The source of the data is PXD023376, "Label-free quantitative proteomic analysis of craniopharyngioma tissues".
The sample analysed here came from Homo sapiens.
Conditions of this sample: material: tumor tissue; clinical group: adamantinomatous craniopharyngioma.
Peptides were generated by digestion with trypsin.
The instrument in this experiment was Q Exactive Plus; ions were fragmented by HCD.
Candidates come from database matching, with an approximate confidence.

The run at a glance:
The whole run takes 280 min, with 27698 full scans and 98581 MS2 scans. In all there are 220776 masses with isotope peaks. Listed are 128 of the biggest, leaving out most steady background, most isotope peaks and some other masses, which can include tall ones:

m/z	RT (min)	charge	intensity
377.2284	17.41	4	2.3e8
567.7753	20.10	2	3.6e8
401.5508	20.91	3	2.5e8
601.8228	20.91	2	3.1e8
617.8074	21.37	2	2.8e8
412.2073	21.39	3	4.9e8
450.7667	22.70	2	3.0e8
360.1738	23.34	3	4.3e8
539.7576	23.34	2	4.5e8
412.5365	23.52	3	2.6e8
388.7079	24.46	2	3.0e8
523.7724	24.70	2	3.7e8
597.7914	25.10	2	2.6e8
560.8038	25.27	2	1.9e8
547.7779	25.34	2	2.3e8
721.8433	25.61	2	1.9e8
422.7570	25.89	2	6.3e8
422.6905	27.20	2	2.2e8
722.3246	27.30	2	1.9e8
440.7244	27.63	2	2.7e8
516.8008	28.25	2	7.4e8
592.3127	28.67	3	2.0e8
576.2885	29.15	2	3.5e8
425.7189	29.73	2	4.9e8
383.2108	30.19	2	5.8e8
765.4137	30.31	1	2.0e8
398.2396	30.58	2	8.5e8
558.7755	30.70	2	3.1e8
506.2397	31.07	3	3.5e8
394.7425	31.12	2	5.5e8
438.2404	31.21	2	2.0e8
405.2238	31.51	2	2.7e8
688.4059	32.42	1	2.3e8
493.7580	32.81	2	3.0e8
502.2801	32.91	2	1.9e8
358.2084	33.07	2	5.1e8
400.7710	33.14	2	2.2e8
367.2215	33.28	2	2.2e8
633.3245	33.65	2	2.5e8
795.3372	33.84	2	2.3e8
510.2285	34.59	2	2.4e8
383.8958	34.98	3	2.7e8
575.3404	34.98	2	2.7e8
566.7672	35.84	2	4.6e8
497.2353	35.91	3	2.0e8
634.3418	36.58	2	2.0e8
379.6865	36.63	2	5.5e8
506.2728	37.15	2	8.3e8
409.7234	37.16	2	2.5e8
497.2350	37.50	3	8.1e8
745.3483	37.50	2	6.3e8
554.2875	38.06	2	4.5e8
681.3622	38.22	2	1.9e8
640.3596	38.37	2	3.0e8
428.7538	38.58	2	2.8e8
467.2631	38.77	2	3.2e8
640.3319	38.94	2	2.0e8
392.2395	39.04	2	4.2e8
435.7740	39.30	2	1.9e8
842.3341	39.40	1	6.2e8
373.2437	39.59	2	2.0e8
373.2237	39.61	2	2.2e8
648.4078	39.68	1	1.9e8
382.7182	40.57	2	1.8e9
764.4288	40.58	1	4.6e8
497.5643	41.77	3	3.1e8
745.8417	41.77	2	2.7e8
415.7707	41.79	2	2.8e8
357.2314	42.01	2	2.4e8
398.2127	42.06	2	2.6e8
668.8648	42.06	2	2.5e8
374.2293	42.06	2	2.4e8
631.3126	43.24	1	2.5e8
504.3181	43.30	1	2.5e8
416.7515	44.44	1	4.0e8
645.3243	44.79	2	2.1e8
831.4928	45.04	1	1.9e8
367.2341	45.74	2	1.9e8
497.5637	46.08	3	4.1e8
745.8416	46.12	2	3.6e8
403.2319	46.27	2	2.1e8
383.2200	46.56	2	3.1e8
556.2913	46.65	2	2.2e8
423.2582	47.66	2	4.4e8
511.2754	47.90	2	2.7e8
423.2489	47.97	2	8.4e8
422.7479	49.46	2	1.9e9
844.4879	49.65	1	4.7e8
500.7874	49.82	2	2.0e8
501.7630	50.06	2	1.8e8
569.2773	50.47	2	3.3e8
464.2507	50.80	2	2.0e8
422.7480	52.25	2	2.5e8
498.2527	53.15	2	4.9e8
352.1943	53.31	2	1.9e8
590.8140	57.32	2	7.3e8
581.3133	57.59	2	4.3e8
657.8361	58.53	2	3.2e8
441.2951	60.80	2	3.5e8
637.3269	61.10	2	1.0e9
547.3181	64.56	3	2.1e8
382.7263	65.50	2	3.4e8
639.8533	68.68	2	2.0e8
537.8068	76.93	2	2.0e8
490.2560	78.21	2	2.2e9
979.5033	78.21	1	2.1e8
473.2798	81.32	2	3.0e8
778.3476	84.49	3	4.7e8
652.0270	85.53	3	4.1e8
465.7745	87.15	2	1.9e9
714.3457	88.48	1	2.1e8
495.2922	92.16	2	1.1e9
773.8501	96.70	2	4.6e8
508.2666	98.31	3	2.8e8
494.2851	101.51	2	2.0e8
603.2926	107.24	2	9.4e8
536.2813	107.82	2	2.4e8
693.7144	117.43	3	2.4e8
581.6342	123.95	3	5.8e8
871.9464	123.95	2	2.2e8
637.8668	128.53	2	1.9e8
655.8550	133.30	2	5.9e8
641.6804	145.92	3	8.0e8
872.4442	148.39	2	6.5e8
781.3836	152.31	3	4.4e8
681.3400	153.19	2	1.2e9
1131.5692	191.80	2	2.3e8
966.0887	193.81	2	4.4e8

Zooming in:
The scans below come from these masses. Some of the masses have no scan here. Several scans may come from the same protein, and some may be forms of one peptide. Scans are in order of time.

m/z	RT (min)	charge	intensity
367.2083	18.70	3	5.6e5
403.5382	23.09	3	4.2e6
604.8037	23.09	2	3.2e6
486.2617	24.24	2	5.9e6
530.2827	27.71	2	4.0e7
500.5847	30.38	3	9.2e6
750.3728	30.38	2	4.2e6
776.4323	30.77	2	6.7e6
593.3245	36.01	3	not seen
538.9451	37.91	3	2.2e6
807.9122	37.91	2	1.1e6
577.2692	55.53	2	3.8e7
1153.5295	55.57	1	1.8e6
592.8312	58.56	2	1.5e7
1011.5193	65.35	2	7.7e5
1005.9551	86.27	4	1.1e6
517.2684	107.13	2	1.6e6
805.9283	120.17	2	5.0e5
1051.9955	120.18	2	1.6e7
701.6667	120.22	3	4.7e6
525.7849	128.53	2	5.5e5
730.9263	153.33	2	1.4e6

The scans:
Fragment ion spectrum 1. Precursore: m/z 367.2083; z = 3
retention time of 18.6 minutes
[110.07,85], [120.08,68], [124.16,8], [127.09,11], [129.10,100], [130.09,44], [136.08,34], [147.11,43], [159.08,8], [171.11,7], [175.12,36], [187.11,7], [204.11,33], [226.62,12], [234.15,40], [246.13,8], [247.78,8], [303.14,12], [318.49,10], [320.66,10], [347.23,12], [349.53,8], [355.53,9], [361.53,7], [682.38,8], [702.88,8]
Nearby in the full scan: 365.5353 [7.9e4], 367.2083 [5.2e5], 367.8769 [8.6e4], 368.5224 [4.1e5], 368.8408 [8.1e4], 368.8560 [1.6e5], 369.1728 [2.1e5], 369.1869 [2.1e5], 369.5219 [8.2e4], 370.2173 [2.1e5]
Peak annotations:
y1 +K	147.11
y2 +S	234.15
y3 +L	347.23
b4^2+	226.62
b6^2+ +ST	320.66
y1-H2O	129.10
y1-NH3	130.09
p-NH3^3+	361.53
imm(H)	110.07
Suggested sequence: KDAHSTLLSK
Certainty: confident
Source protein: Protein NipSnap homolog 1 (NIPSNAP1, Q9BPW8)

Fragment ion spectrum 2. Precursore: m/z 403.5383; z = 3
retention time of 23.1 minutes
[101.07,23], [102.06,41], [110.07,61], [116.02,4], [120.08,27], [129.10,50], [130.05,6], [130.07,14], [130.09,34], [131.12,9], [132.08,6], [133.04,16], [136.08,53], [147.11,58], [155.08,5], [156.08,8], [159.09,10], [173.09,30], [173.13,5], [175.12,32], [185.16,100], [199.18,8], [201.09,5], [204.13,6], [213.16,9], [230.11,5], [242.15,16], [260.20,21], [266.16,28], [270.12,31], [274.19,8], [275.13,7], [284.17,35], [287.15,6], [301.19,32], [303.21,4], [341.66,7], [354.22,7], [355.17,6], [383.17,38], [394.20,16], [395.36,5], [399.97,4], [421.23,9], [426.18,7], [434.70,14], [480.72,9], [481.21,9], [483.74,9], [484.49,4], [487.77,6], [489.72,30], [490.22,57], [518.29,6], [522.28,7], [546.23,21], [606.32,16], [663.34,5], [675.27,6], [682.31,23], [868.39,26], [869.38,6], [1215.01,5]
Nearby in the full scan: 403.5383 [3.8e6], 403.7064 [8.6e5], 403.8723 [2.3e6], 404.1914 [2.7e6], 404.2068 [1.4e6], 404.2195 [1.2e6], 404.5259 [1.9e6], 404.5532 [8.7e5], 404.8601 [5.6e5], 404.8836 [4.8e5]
Peak annotations:
y1 +K	147.11
y2 +H	284.17
y3 +H	421.23
y4 +T	522.28
y5 +C(+57.02)	682.31
y5^2+	341.66
y6 +W	868.39
y6^2+	434.70
b2 +VI	213.16
y1-H2O	129.10
y1-NH3	130.09
y2-H2O	266.16
y6-NH3^2+	426.18
y7-H2O^2+	489.72
y7-NH3^2+	490.22
a2	185.16
IQ internal	242.15
HH internal	275.13
imm(Q)	101.07
imm(H)	110.07
imm(C(cam))	133.04
imm(W)	159.09
Suggested sequence: VIQWC(+57.02)THHK
Certainty: confident
Source protein: S-phase kinase-associated protein 1 (SKP1, P63208)

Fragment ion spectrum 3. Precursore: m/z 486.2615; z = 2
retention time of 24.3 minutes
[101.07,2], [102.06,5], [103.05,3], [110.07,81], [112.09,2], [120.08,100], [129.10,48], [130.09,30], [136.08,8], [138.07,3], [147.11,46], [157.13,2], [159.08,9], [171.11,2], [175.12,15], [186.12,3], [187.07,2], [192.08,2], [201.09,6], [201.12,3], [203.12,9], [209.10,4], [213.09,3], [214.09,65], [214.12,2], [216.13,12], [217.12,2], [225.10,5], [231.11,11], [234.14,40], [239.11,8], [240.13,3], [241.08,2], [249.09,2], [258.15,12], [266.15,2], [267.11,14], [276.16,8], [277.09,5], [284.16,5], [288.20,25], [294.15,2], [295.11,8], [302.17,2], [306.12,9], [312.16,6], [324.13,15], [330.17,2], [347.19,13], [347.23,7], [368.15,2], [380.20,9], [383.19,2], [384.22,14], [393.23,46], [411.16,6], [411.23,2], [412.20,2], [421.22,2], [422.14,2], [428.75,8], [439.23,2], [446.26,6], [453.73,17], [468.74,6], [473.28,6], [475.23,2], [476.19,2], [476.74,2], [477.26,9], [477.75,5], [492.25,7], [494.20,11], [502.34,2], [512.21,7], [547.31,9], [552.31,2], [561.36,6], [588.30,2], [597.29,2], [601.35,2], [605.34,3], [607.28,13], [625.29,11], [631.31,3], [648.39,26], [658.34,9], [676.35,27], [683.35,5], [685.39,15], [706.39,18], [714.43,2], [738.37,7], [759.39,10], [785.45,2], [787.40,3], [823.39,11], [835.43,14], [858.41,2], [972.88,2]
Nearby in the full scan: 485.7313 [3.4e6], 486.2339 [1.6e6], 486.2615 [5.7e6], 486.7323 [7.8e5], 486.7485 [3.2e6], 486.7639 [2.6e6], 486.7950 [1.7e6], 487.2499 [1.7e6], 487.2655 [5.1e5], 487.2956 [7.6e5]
Relative to scan 1, this peptide measures about 128.09 Da lighter. Recurring here: that scan's y1, y2 and y3.
Peak annotations:
y1 +K	147.11
y2 +S	234.14
y3 +L	347.23
y5 +TL	561.36
y6 +S	648.39
y7 +H	785.45
y7^2+	393.23
y8^2+ +A	428.75
b2 +DA	187.07
b3 +H	324.13
b4 +S	411.16
b5 +T	512.21
b6 +L	625.29
b7 +L	738.37
y1-H2O	129.10
y1-NH3	130.09
y2-H2O	216.13
y2-NH3	217.12
y7-H2O^2+	384.22
b3-H2O	306.12
b5-H2O	494.20
b6-H2O	607.28
a2	159.08
p-H2O^2+	477.26
p-NH3^2+	477.75
LS internal	201.12
AH internal	209.10
HS internal	225.10
STL-H2O internal	284.16
STL internal	302.17
HSTL internal	439.23
imm(H)	110.07
Suggested sequence: DAHSTLLSK
Certainty: confident
Source protein: Protein NipSnap homolog 1 (NIPSNAP1, Q9BPW8)

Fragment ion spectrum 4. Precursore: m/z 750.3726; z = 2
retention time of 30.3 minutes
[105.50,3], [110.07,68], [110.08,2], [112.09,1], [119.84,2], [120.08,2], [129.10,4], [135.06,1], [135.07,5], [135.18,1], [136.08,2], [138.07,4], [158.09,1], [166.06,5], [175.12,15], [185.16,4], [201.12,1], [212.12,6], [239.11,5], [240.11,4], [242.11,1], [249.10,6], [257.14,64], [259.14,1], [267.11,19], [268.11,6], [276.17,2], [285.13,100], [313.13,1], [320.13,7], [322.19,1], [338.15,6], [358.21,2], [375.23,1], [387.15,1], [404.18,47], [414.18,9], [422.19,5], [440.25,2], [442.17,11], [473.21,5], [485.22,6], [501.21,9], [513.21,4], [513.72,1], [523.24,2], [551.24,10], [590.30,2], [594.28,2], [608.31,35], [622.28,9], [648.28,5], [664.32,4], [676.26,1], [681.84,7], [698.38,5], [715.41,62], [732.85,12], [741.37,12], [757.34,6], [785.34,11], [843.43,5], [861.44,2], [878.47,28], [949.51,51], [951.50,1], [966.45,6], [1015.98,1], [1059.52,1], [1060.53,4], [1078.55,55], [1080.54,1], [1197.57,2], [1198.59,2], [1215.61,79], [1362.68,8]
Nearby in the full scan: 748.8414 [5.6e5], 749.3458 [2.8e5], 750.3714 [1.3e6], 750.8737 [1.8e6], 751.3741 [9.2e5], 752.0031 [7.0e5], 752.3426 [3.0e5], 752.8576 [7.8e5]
Peak annotations:
y1 +R	175.12
y2 +T	276.17
y3 +V	375.23
y7	715.41
y7^2+	358.21
y8 +Y	878.47
y9 +A	949.51
y10 +E	1078.55
y11 +H	1215.61
y11^2+	608.31
y12 +F	1362.68
y12^2+	681.84
b2 +HF	285.13
b3 +H	422.19
b4 +E	551.24
b5 +A	622.28
b6 +Y	785.34
b9^2+ +PGS	513.72
y1-NH3	158.09
y2-NH3	259.14
y7-NH3	698.38
y10-H2O	1060.53
y11-NH3	1198.59
b3-H2O	404.18
a2	257.14
a5	594.28
a6	757.34
p-H2O^2+	741.37
VT internal	201.12
HE-CO internal	239.11
PGS internal	242.11
HE-H2O internal	249.10
HE internal	267.11
HEA-H2O internal	320.13
HEA internal	338.15
FHE internal	414.18
PGSVV internal	440.25
FHEA internal	485.22
HEAY internal	501.21
imm(H)	110.07
imm(R-NH3)	112.09
imm(F)	120.08
imm(Y)	136.08
Suggested sequence: HFHEAYPGSVVTR
Certainty: confident
Source protein: Osmosensitive cation channel TMEM63C (TMEM63C, Q9P1W3)

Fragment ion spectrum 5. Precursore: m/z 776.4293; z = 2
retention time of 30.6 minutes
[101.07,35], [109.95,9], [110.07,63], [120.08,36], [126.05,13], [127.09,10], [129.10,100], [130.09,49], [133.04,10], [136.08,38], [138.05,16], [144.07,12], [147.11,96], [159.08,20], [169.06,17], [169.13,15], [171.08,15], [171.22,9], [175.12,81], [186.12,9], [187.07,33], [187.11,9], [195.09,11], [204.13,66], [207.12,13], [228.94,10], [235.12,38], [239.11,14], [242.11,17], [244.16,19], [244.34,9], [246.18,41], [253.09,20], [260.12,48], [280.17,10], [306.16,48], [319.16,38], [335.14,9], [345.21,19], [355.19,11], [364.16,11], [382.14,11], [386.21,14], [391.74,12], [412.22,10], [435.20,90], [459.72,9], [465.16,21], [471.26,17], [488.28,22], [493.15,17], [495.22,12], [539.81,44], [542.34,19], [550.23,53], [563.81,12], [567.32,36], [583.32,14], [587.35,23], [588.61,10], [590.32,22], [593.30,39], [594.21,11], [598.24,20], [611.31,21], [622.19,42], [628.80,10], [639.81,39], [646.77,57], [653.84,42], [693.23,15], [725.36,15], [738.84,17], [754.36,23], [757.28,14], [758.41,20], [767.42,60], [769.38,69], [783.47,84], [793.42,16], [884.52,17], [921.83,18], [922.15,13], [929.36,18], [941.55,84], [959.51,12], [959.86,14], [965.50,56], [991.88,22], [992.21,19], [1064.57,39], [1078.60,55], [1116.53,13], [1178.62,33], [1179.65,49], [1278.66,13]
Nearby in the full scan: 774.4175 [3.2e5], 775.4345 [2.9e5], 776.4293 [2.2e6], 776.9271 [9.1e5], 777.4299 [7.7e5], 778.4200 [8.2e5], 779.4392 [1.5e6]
Peak annotations:
y1 +K	147.11
y2 +V	246.18
y4 +NQ	488.28
y5 +V	587.35
y7 +PV	783.47
y8 +T	884.52
y9 +G	941.55
y10 +H	1078.60
y10^2+	539.81
y11 +T	1179.65
y11^2+	590.32
b2 +TG	159.08
b3 +T	260.12
b6 +ITH	611.31
b8 +GT	769.38
b10 +PV	965.50
b11 +V	1064.57
b12 +N	1178.62
b13^2+ +Q	653.84
y1-H2O	129.10
y1-NH3	130.09
y4-NH3	471.26
b3-H2O	242.11
b4-H2O	355.19
b6-H2O	593.30
a6	583.32
p-H2O^2+	767.42
HG internal	195.09
TH internal	239.11
imm(Q)	101.07
imm(H)	110.07
Suggested sequence: TGTITHGTPVVNQVK
Certainty: confident
Source protein: Copper-transporting ATPase 1 (ATP7A, Q04656)

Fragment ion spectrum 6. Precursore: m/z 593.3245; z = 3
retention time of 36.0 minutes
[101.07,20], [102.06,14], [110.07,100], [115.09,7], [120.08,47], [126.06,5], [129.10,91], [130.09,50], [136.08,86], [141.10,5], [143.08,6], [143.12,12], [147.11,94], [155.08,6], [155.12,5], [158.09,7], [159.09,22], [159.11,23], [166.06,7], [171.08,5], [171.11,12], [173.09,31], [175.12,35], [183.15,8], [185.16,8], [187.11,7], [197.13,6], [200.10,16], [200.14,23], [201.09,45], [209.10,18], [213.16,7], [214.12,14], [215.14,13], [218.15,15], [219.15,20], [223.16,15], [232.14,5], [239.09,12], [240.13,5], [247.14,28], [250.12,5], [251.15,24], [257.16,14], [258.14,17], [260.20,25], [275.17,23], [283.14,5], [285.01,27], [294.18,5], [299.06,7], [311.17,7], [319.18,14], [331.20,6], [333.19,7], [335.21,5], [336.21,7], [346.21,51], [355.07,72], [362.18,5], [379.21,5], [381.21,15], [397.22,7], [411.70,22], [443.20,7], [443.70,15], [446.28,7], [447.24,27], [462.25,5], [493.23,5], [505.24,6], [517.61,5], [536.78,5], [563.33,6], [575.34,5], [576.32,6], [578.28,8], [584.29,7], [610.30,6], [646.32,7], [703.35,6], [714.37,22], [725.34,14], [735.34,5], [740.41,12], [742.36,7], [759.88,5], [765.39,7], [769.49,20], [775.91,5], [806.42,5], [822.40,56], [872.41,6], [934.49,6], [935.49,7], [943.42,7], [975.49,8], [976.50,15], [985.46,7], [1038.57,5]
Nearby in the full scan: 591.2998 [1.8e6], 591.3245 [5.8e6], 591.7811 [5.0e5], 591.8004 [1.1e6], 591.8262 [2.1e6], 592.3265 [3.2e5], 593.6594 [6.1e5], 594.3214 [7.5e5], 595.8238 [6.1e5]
Peak annotations:
y1 +K	147.11
y2 +I	260.20
y6	769.49
y12^2+	775.91
y12^3+	517.61
b6	735.34
b7 +H	872.41
b8^2+ +H	505.24
b10^2+ +PL	610.30
b11^2+ +W	703.35
b12^2+ +L	759.88
y1-H2O	129.10
y1-NH3	130.09
a2	200.14
PLW internal	397.22
imm(Q)	101.07
imm(H)	110.07
imm(W)	159.09
Suggested sequence: NLHNQQHHPLWLIK
Certainty: confident
Source protein: Phenylalanine--tRNA ligase, mitochondrial (FARS2, O95363)

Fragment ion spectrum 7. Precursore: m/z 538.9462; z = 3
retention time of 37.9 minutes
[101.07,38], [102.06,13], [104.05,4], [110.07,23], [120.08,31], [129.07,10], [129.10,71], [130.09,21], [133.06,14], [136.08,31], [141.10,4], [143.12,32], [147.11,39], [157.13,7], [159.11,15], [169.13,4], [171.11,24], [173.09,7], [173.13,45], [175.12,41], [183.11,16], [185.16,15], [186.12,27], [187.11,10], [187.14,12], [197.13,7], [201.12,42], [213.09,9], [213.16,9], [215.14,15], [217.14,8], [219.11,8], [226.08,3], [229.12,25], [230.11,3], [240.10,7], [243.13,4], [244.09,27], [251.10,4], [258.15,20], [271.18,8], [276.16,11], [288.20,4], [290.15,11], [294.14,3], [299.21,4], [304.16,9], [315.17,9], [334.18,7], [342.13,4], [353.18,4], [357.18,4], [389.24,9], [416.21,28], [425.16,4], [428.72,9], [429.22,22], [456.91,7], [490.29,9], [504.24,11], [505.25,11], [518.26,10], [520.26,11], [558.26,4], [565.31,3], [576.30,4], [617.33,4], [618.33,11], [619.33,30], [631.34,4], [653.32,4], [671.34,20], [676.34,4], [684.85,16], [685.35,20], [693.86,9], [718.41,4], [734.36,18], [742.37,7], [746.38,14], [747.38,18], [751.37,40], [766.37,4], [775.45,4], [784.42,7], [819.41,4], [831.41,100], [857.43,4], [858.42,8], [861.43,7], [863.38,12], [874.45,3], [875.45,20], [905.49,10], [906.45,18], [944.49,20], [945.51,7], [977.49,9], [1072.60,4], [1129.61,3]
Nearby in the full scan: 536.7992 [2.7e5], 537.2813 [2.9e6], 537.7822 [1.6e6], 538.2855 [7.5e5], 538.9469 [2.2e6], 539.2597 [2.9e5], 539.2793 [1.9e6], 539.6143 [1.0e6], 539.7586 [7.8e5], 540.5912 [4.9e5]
Peak annotations:
y1 +K	147.11
y2 +E	276.16
y3 +L	389.24
y4 +T	490.29
y5 +E	619.33
y6 +D	734.36
y7 +P	831.41
y7^2+	416.21
y8 +I	944.49
y9 +K	1072.60
y10 +G	1129.61
y10^2+	565.31
y12^2+ +QE	693.86
y13^2+ +D	751.37
b2 +ID	229.12
b3 +Q	357.18
b6 +EGK	671.34
b7 +I	784.42
y1-H2O	129.10
y1-NH3	130.09
y2-H2O	258.15
y12-H2O^2+	684.85
y12-NH3^2+	685.35
y13-H2O^2+	742.37
b6-H2O	653.32
a2	201.12
GKI internal	299.21
EGK internal	315.17
PDE internal	342.13
imm(Q)	101.07
imm(E)	102.06
Suggested sequence: IDQEGKIPDETLEK
Certainty: confident
Source protein: Complex I assembly factor ACAD9, mitochondrial (ACAD9, Q9H845)

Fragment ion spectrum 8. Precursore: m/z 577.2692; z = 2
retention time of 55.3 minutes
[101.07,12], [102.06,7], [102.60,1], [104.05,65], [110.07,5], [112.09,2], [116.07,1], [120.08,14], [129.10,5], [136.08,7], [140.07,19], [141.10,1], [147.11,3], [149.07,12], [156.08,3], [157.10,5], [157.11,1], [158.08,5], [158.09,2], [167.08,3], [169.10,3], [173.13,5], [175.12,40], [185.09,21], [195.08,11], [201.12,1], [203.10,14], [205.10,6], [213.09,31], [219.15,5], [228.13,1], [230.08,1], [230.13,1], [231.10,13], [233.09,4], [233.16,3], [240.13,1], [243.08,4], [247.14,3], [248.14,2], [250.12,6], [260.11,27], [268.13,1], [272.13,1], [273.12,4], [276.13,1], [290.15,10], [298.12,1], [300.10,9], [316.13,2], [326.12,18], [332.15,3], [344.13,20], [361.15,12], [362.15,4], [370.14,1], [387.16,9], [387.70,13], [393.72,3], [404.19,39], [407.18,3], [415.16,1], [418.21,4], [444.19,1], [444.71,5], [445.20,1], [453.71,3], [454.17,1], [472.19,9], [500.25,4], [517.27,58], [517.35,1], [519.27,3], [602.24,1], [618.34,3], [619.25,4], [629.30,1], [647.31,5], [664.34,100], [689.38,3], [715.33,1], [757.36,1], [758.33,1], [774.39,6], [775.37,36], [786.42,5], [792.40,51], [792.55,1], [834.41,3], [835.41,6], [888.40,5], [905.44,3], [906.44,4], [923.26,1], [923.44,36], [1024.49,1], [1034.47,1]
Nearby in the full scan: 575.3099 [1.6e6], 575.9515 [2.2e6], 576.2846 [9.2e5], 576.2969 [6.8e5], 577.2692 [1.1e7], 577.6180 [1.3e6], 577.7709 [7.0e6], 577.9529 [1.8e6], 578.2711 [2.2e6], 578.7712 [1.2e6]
Peak annotations:
y1 +R	175.12
y2 +D	290.15
y3 +N	404.19
y4 +L	517.27
y5 +F	664.34
y6 +Q	792.40
y7 +M	923.44
y8 +T	1024.49
b2 +ET	231.10
y1-H2O	157.11
y1-NH3	158.09
y2-H2O	272.13
y2-NH3	273.12
y3-NH3	387.16
y4-NH3	500.25
y5-NH3	647.31
y6-H2O	774.39
y6-NH3	775.37
y6-H2O^2+	387.70
y7-NH3^2+	453.71
b2-H2O	213.09
b3-H2O	344.13
b4-H2O	472.19
b5-H2O	619.25
a1	102.06
a2	203.10
TM-CO internal	205.10
LN internal	228.13
ND internal	230.08
TM internal	233.09
MQ internal	260.11
QF internal	276.13
TMQ internal	361.15
MQF internal	407.18
imm(Q)	101.07
imm(M)	104.05
imm(R-NH3)	112.09
imm(F)	120.08
Suggested sequence: ETMQFLNDR
Certainty: confident
Source protein: Keratin, type I cuticular Ha3-II (KRT33B, Q14525) (or a close relative)

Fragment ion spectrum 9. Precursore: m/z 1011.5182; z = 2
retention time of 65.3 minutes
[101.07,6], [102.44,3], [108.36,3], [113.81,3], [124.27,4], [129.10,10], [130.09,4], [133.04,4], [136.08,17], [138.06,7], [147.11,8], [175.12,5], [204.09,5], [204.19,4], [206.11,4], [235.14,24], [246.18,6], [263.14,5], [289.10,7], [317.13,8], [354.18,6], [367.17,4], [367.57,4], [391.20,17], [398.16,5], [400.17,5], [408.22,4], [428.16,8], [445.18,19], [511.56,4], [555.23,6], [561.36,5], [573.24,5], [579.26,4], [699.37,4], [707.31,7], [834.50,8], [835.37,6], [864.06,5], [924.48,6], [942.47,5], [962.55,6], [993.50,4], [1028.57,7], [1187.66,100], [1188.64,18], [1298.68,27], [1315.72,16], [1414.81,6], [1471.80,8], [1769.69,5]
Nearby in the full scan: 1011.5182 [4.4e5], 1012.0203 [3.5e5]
Peak annotations:
y1 +K	147.11
y2 +V	246.18
y5 +TTI	561.36
y8 +SSV	834.50
y9 +Q	962.55
y11 +PQ	1187.66
y12 +Q	1315.72
y13 +V	1414.81
y14 +G	1471.80
b2 +YV	263.14
b3 +Q	391.20
b6 +C(+57.02)GV	707.31
b7 +Q	835.37
y1-H2O	129.10
y1-NH3	130.09
y12-NH3	1298.68
y13-NH3^2+	699.37
a2	235.14
QC(+57.02) internal	289.10
C(+57.02)GV internal	317.13
QPQ internal	354.18
VQC(+57.02)G internal	445.18
imm(Q)	101.07
imm(C(cam))	133.04
imm(Y)	136.08
Suggested sequence: YVQC(+57.02)GVQPQQSSVTTIVK
Certainty: confident
Source protein: Osmosensitive cation channel TMEM63C (TMEM63C, Q9P1W3)

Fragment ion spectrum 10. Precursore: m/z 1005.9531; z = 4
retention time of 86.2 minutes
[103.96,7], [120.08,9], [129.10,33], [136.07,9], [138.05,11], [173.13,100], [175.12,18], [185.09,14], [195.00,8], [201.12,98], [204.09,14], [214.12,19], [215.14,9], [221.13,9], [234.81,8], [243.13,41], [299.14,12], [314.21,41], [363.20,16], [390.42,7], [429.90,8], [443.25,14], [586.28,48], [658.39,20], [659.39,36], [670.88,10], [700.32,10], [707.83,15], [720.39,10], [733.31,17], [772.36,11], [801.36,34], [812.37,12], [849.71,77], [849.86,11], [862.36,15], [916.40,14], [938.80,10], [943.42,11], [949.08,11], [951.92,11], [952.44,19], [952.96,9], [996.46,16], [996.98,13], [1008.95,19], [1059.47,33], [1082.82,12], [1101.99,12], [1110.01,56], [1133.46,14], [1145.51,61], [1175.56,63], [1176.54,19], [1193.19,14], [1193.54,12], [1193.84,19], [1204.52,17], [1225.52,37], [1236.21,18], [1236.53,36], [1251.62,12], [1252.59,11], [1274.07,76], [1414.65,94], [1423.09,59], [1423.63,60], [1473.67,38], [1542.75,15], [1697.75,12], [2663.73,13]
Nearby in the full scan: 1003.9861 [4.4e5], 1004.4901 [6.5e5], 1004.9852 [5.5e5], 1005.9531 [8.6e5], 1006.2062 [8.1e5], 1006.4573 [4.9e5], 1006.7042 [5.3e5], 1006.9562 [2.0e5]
Peak annotations:
y1 +R	175.12
y5	586.28
y6 +N	700.32
y7 +T	801.36
y11	1204.52
y13 +PI	1414.65
y13^2+	707.83
y14 +K	1542.75
y16^2+ +C(+57.02)E	916.40
y18^2+ +NA	1008.95
y20^2+ +TT	1110.01
y21^2+ +A	1145.51
y22^2+ +C(+57.02)	1225.52
y23^2+ +P	1274.07
y23^3+	849.71
y26^3+ +PSN	949.08
y29^3+ +C(+57.02)KL	1082.82
y32^3+ +SED	1193.19
y33^3+ +E	1236.21
b2 +SL	201.12
b3 +L	314.21
b4 +E	443.25
b10	1175.56
b13 +PSN	1473.67
b17^2+	951.92
b19^2+ +TN	1059.47
b17-NH3^2+	943.42
a2	173.13
PS internal	185.09
LE-CO internal	215.14
LE internal	243.13
PSN internal	299.14
Suggested sequence: SLLESEDC(+57.02)KLPSNPC(+57.02)ATTNAC(+57.02)EKPIGSC(+57.02)VTNPC(+57.02)GPR picked at isotope +1
Certainty: possible
Also possible: SLLESEDC(+57.02)KLPSN(+0.98)PC(+57.02)ATTNAC(+57.02)EKPIGSC(+57.02)VTNPC(+57.02)GPR (unlikely)
Source protein: Keratin, type I cuticular Ha3-II (KRT33B, Q14525) (or a close relative)

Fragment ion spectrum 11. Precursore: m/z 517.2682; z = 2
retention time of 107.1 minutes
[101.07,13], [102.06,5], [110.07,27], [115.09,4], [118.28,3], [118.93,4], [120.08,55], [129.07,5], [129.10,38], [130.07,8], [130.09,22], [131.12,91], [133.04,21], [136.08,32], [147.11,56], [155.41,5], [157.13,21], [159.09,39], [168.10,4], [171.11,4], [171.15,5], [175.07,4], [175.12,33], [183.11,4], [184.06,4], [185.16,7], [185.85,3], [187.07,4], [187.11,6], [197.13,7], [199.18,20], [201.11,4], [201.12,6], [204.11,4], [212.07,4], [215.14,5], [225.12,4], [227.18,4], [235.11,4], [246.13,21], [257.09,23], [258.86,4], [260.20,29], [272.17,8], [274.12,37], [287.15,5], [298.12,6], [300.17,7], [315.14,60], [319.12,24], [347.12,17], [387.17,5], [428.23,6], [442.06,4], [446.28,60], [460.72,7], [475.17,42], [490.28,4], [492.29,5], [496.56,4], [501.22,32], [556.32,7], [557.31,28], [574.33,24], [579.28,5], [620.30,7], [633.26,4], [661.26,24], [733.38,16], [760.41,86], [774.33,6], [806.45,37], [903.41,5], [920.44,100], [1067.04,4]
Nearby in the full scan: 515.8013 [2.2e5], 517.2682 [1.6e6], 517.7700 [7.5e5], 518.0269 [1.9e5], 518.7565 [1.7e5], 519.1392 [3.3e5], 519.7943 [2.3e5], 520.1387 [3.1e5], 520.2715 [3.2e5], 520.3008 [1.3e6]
Peak annotations:
y1 +K	147.11
y2 +L	260.20
y3 +W	446.28
y4 +Q	574.33
y5 +W	760.41
y6 +C(+57.02)	920.44
y6^2+	460.72
b2 +IC(+57.02)	274.12
y1-H2O	129.10
y1-NH3	130.09
y4-H2O	556.32
y4-NH3	557.31
y6-NH3	903.41
a2	246.13
QWL internal	428.23
C(+57.02)WQ internal	475.17
WQW internal	501.22
C(+57.02)WQW internal	661.26
imm(Q)	101.07
imm(C(cam))	133.04
imm(W)	159.09
Suggested sequence: IC(+57.02)WQWLK
Certainty: confident
Source protein: 2'-5'-oligoadenylate synthase 2 (OAS2, P29728)

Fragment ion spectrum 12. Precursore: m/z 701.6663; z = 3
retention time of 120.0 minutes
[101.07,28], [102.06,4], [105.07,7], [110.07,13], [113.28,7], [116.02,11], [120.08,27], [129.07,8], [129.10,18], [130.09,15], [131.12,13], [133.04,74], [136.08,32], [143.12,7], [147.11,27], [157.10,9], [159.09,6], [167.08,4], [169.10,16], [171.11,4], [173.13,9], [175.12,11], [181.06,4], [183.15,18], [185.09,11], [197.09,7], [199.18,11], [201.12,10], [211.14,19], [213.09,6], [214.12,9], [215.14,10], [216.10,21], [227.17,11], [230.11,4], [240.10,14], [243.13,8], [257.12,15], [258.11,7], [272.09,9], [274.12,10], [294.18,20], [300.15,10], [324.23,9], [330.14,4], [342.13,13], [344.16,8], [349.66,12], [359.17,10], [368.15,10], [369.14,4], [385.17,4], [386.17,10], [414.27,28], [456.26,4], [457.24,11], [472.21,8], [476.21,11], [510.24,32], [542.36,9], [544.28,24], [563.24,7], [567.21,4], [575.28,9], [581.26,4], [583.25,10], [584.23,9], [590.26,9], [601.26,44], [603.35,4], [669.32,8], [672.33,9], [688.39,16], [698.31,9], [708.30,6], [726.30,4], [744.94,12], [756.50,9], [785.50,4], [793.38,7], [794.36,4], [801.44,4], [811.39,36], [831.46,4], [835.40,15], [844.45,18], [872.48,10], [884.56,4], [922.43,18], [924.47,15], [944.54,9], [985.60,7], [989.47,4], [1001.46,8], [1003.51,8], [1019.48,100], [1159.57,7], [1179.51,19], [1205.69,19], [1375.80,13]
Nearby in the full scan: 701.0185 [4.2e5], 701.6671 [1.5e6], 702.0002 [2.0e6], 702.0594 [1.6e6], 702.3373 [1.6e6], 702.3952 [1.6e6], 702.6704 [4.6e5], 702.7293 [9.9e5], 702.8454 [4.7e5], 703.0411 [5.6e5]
Peak annotations:
y1 +K	147.11
y2 +F	294.18
y3 +Y	457.24
y4 +S	544.28
y5 +Q	672.33
y6 +Y	835.40
y7 +S	922.43
y8 +P	1019.48
y8^2+	510.24
y9 +C(+57.02)	1179.51
y9^2+	590.26
b2 +SQ	216.10
b3 +Q	344.16
b4 +Q	472.21
b5 +E	601.26
b6 +P	698.31
b7 +L	811.39
b8 +L	924.47
y1-H2O	129.10
y1-NH3	130.09
y8-H2O	1001.46
y9-H2O^2+	581.26
b5-H2O	583.25
b5-NH3	584.23
b7-H2O	793.38
b7-NH3	794.36
PS-CO internal	157.10
PS-H2O internal	167.08
PL-CO internal	183.15
PS internal	185.09
LL-CO internal	199.18
PL internal	211.14
LL internal	227.17
QE-CO internal	230.11
QE-H2O internal	240.10
QQ internal	257.12
QE internal	258.11
LC(+57.02) internal	274.12
PLL internal	324.23
QQE-H2O internal	368.15
QQE internal	386.17
PSYQ internal	476.21
PSYQSY internal	726.30
imm(Q)	101.07
imm(E)	102.06
imm(F)	120.08
imm(C(cam))	133.04
imm(Y)	136.08
Suggested sequence: SQQQEPLLC(+57.02)PSYQSYFK
Certainty: confident
Source protein: Keratin, type I cuticular Ha3-II (KRT33B, Q14525) (or a close relative)

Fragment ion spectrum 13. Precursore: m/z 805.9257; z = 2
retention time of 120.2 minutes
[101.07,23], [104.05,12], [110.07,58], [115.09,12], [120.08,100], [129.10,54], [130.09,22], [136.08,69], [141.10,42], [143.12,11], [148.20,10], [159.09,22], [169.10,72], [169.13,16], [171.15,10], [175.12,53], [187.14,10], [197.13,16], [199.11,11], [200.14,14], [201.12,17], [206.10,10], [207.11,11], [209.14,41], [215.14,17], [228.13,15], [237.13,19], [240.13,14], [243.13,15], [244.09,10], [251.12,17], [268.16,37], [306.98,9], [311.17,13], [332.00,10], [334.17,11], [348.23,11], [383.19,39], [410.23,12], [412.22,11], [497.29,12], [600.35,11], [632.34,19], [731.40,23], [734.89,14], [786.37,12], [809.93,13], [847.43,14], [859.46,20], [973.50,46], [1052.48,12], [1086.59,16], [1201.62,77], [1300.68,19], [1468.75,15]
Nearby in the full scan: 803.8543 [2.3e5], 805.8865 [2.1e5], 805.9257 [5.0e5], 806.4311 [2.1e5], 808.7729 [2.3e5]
Peak annotations:
y1 +R	175.12
y5	632.34
y6 +V	731.40
y7 +Q	859.46
y8 +N	973.50
y9 +L	1086.59
y10 +D	1201.62
y11 +V	1300.68
y13 +PA	1468.75
y13^2+	734.89
b3 +AAP	240.13
b4 +A	311.17
b5 +V	410.23
a2	115.09
PAV internal	268.16
PAVD internal	383.19
imm(Q)	101.07
Suggested sequence: AAPAVDLNQVLNETR
Certainty: confident
Source protein: Keratin, type I cuticular Ha3-II (KRT33B, Q14525) (or a close relative)

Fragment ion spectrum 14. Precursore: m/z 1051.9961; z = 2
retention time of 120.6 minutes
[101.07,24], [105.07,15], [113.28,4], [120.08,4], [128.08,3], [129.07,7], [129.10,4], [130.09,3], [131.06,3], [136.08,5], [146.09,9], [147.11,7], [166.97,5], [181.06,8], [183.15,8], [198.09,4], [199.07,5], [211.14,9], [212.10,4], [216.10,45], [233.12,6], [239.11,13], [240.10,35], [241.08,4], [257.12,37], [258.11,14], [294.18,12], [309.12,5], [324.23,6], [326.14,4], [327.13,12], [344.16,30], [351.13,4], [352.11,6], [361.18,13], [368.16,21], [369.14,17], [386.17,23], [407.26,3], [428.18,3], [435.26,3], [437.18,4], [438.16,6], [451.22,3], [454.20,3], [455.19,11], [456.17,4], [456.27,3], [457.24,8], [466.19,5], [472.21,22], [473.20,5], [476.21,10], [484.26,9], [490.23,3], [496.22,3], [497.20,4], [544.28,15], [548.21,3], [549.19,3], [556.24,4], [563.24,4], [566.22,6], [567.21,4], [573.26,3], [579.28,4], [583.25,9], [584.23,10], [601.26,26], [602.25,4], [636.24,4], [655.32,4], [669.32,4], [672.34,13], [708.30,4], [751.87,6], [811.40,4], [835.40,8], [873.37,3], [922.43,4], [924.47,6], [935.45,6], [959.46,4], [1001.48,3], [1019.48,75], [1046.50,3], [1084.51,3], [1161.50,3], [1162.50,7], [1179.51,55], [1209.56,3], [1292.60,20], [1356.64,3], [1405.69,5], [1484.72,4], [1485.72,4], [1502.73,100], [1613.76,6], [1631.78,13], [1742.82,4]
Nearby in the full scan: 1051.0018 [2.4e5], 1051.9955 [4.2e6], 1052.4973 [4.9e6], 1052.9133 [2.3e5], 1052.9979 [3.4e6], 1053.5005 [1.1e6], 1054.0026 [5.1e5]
Same neutral mass as scan 12, in a different charge state. The peaks in common include scan 12's y2, y3, y4, y5, y6, y7, y8 and y9.
Peak annotations:
y1 +K	147.11
y2 +F	294.18
y3 +Y	457.24
y4 +S	544.28
y5 +Q	672.34
y6 +Y	835.40
y7 +S	922.43
y8 +P	1019.48
y9 +C(+57.02)	1179.51
y10 +L	1292.60
y11 +L	1405.69
y12 +P	1502.73
y12^2+	751.87
y13 +E	1631.78
b2 +SQ	216.10
b3 +Q	344.16
b4 +Q	472.21
b5 +E	601.26
b7 +PL	811.40
b8 +L	924.47
b9 +C(+57.02)	1084.51
y1-H2O	129.10
y1-NH3	130.09
y9-H2O	1161.50
y12-H2O	1484.72
y12-NH3	1485.72
y13-H2O	1613.76
y15-H2O^2+	935.45
b2-H2O	198.09
b2-NH3	199.07
b3-H2O	326.14
b3-NH3	327.13
b4-H2O	454.20
b4-NH3	455.19
b5-H2O	583.25
b5-NH3	584.23
a5	573.26
PL-CO internal	183.15
PL internal	211.14
QE-H2O internal	240.10
QQ internal	257.12
QE internal	258.11
PLL internal	324.23
QQE-H2O internal	368.16
QQE internal	386.17
SYQS internal	466.19
PSYQ internal	476.21
PLLC(+57.02) internal	484.26
PSYQS internal	563.24
imm(Q)	101.07
imm(F)	120.08
imm(Y)	136.08
Suggested sequence: SQQQEPLLC(+57.02)PSYQSYFK
Certainty: confident
Source protein: Keratin, type I cuticular Ha3-II (KRT33B, Q14525) (or a close relative)

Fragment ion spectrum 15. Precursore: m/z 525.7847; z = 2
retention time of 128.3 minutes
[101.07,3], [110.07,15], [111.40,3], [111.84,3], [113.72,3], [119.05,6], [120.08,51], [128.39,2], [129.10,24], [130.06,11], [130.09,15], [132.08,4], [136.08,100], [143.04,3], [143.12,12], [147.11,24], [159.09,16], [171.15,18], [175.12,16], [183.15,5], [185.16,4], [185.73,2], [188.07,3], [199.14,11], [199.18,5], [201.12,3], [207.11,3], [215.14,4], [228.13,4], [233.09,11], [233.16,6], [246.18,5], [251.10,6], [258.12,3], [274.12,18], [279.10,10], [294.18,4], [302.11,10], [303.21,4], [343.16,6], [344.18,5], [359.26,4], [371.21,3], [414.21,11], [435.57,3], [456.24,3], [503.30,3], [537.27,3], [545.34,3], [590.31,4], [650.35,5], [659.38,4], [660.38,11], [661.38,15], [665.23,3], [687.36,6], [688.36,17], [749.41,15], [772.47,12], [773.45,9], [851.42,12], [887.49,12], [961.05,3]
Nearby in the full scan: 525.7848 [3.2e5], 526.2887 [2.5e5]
Peak annotations:
y1 +K	147.11
y2 +V	246.18
y3 +L	359.26
y4 +W	545.34
y5 +N	659.38
y6 +L	772.47
y7 +D	887.49
b2 +YD	279.10
y1-H2O	129.10
y1-NH3	130.09
a2	251.10
DLN internal	343.16
LNW internal	414.21
imm(Y)	136.08
imm(W)	159.09
Suggested sequence: YDLNWLVK
Certainty: confident
Source protein: Trimethyllysine dioxygenase, mitochondrial (TMLHE, Q9NVH6)

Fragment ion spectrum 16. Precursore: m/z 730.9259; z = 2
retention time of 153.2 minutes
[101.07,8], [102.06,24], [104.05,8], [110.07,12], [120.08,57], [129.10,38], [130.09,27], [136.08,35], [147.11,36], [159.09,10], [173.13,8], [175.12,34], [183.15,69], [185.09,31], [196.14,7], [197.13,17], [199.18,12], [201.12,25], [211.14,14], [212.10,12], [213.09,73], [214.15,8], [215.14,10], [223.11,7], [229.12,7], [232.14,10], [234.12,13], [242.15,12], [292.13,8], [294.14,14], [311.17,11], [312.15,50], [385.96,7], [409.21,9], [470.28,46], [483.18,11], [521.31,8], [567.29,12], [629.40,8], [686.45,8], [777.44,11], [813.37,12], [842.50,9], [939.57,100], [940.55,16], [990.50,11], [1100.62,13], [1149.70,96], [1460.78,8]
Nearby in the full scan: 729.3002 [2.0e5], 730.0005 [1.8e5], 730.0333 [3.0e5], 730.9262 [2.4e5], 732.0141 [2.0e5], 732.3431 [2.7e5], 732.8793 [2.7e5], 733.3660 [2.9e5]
Peak annotations:
y1 +K	147.11
y6	629.40
y8 +NV	842.50
y9 +P	939.57
y9^2+	470.28
y11 +PL	1149.70
b2 +DP	213.09
b3 +V	312.15
b4 +P	409.21
y1-H2O	129.10
y1-NH3	130.09
b3-H2O	294.14
a2	185.09
PL-CO internal	183.15
PV internal	197.13
PL internal	211.14
PN internal	212.10
PNV internal	311.17
PLPNV internal	521.31
PNVNAA internal	567.29
Suggested sequence: DPVPLPNVNAAILK
Certainty: confident
Source protein: S-phase kinase-associated protein 1 (SKP1, P63208)

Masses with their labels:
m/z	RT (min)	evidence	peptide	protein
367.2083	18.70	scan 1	KDAHSTLLSK	NIPSNAP1
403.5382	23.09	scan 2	VIQWC(+57.02)THHK	SKP1
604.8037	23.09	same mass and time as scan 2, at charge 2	VIQWC(+57.02)THHK	SKP1
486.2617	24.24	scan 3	DAHSTLLSK	NIPSNAP1
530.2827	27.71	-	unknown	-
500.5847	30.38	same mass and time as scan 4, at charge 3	HFHEAYPGSVVTR	TMEM63C
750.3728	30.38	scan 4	HFHEAYPGSVVTR	TMEM63C
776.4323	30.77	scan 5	TGTITHGTPVVNQVK	ATP7A
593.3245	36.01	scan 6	NLHNQQHHPLWLIK	FARS2
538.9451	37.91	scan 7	IDQEGKIPDETLEK	ACAD9
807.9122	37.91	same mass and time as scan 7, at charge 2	IDQEGKIPDETLEK	ACAD9
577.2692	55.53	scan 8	ETMQFLNDR	KRT33B (or a close relative)
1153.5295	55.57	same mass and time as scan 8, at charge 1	ETMQFLNDR	KRT33B (or a close relative)
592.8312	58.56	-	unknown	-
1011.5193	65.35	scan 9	YVQC(+57.02)GVQPQQSSVTTIVK	TMEM63C
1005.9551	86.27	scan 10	SLLESEDC(+57.02)KLPSNPC(+57.02)ATTNAC(+57.02)EKPIGSC(+57.02)VTNPC(+57.02)GPR picked at isotope +1 (uncertain)	KRT33B (or a close relative)
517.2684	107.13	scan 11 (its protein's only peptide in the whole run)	IC(+57.02)WQWLK	OAS2 (rests on one peptide)
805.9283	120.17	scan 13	AAPAVDLNQVLNETR	KRT33B (or a close relative)
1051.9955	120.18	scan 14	SQQQEPLLC(+57.02)PSYQSYFK	KRT33B (or a close relative)
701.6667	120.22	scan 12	SQQQEPLLC(+57.02)PSYQSYFK	KRT33B (or a close relative)
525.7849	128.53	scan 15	YDLNWLVK	TMLHE
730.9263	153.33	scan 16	DPVPLPNVNAAILK	SKP1

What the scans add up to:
- Scans 1 and 3: 2 peptides of Protein NipSnap homolog 1 (NIPSNAP1, Q9BPW8). These scans cover residues 56-65 of its 284 residues.
- Scans 2 and 16: 2 peptides of S-phase kinase-associated protein 1 (SKP1, P63208). These scans cover residues 43-56 and 58-66 of its 163 residues.
- Scans 4 and 9: 2 peptides of Osmosensitive cation channel TMEM63C (TMEM63C, Q9P1W3). These scans cover residues 240-252 and 362-379 of its 806 residues.
- Scans 8, 10, 12, 13 and 14: 4 peptides of Keratin, type I cuticular Ha3-II (KRT33B, Q14525). These scans cover residues 58-66, 92-108, 215-229 and 358-393 of its 404 residues. 2 of the peptides could also come from a close relative.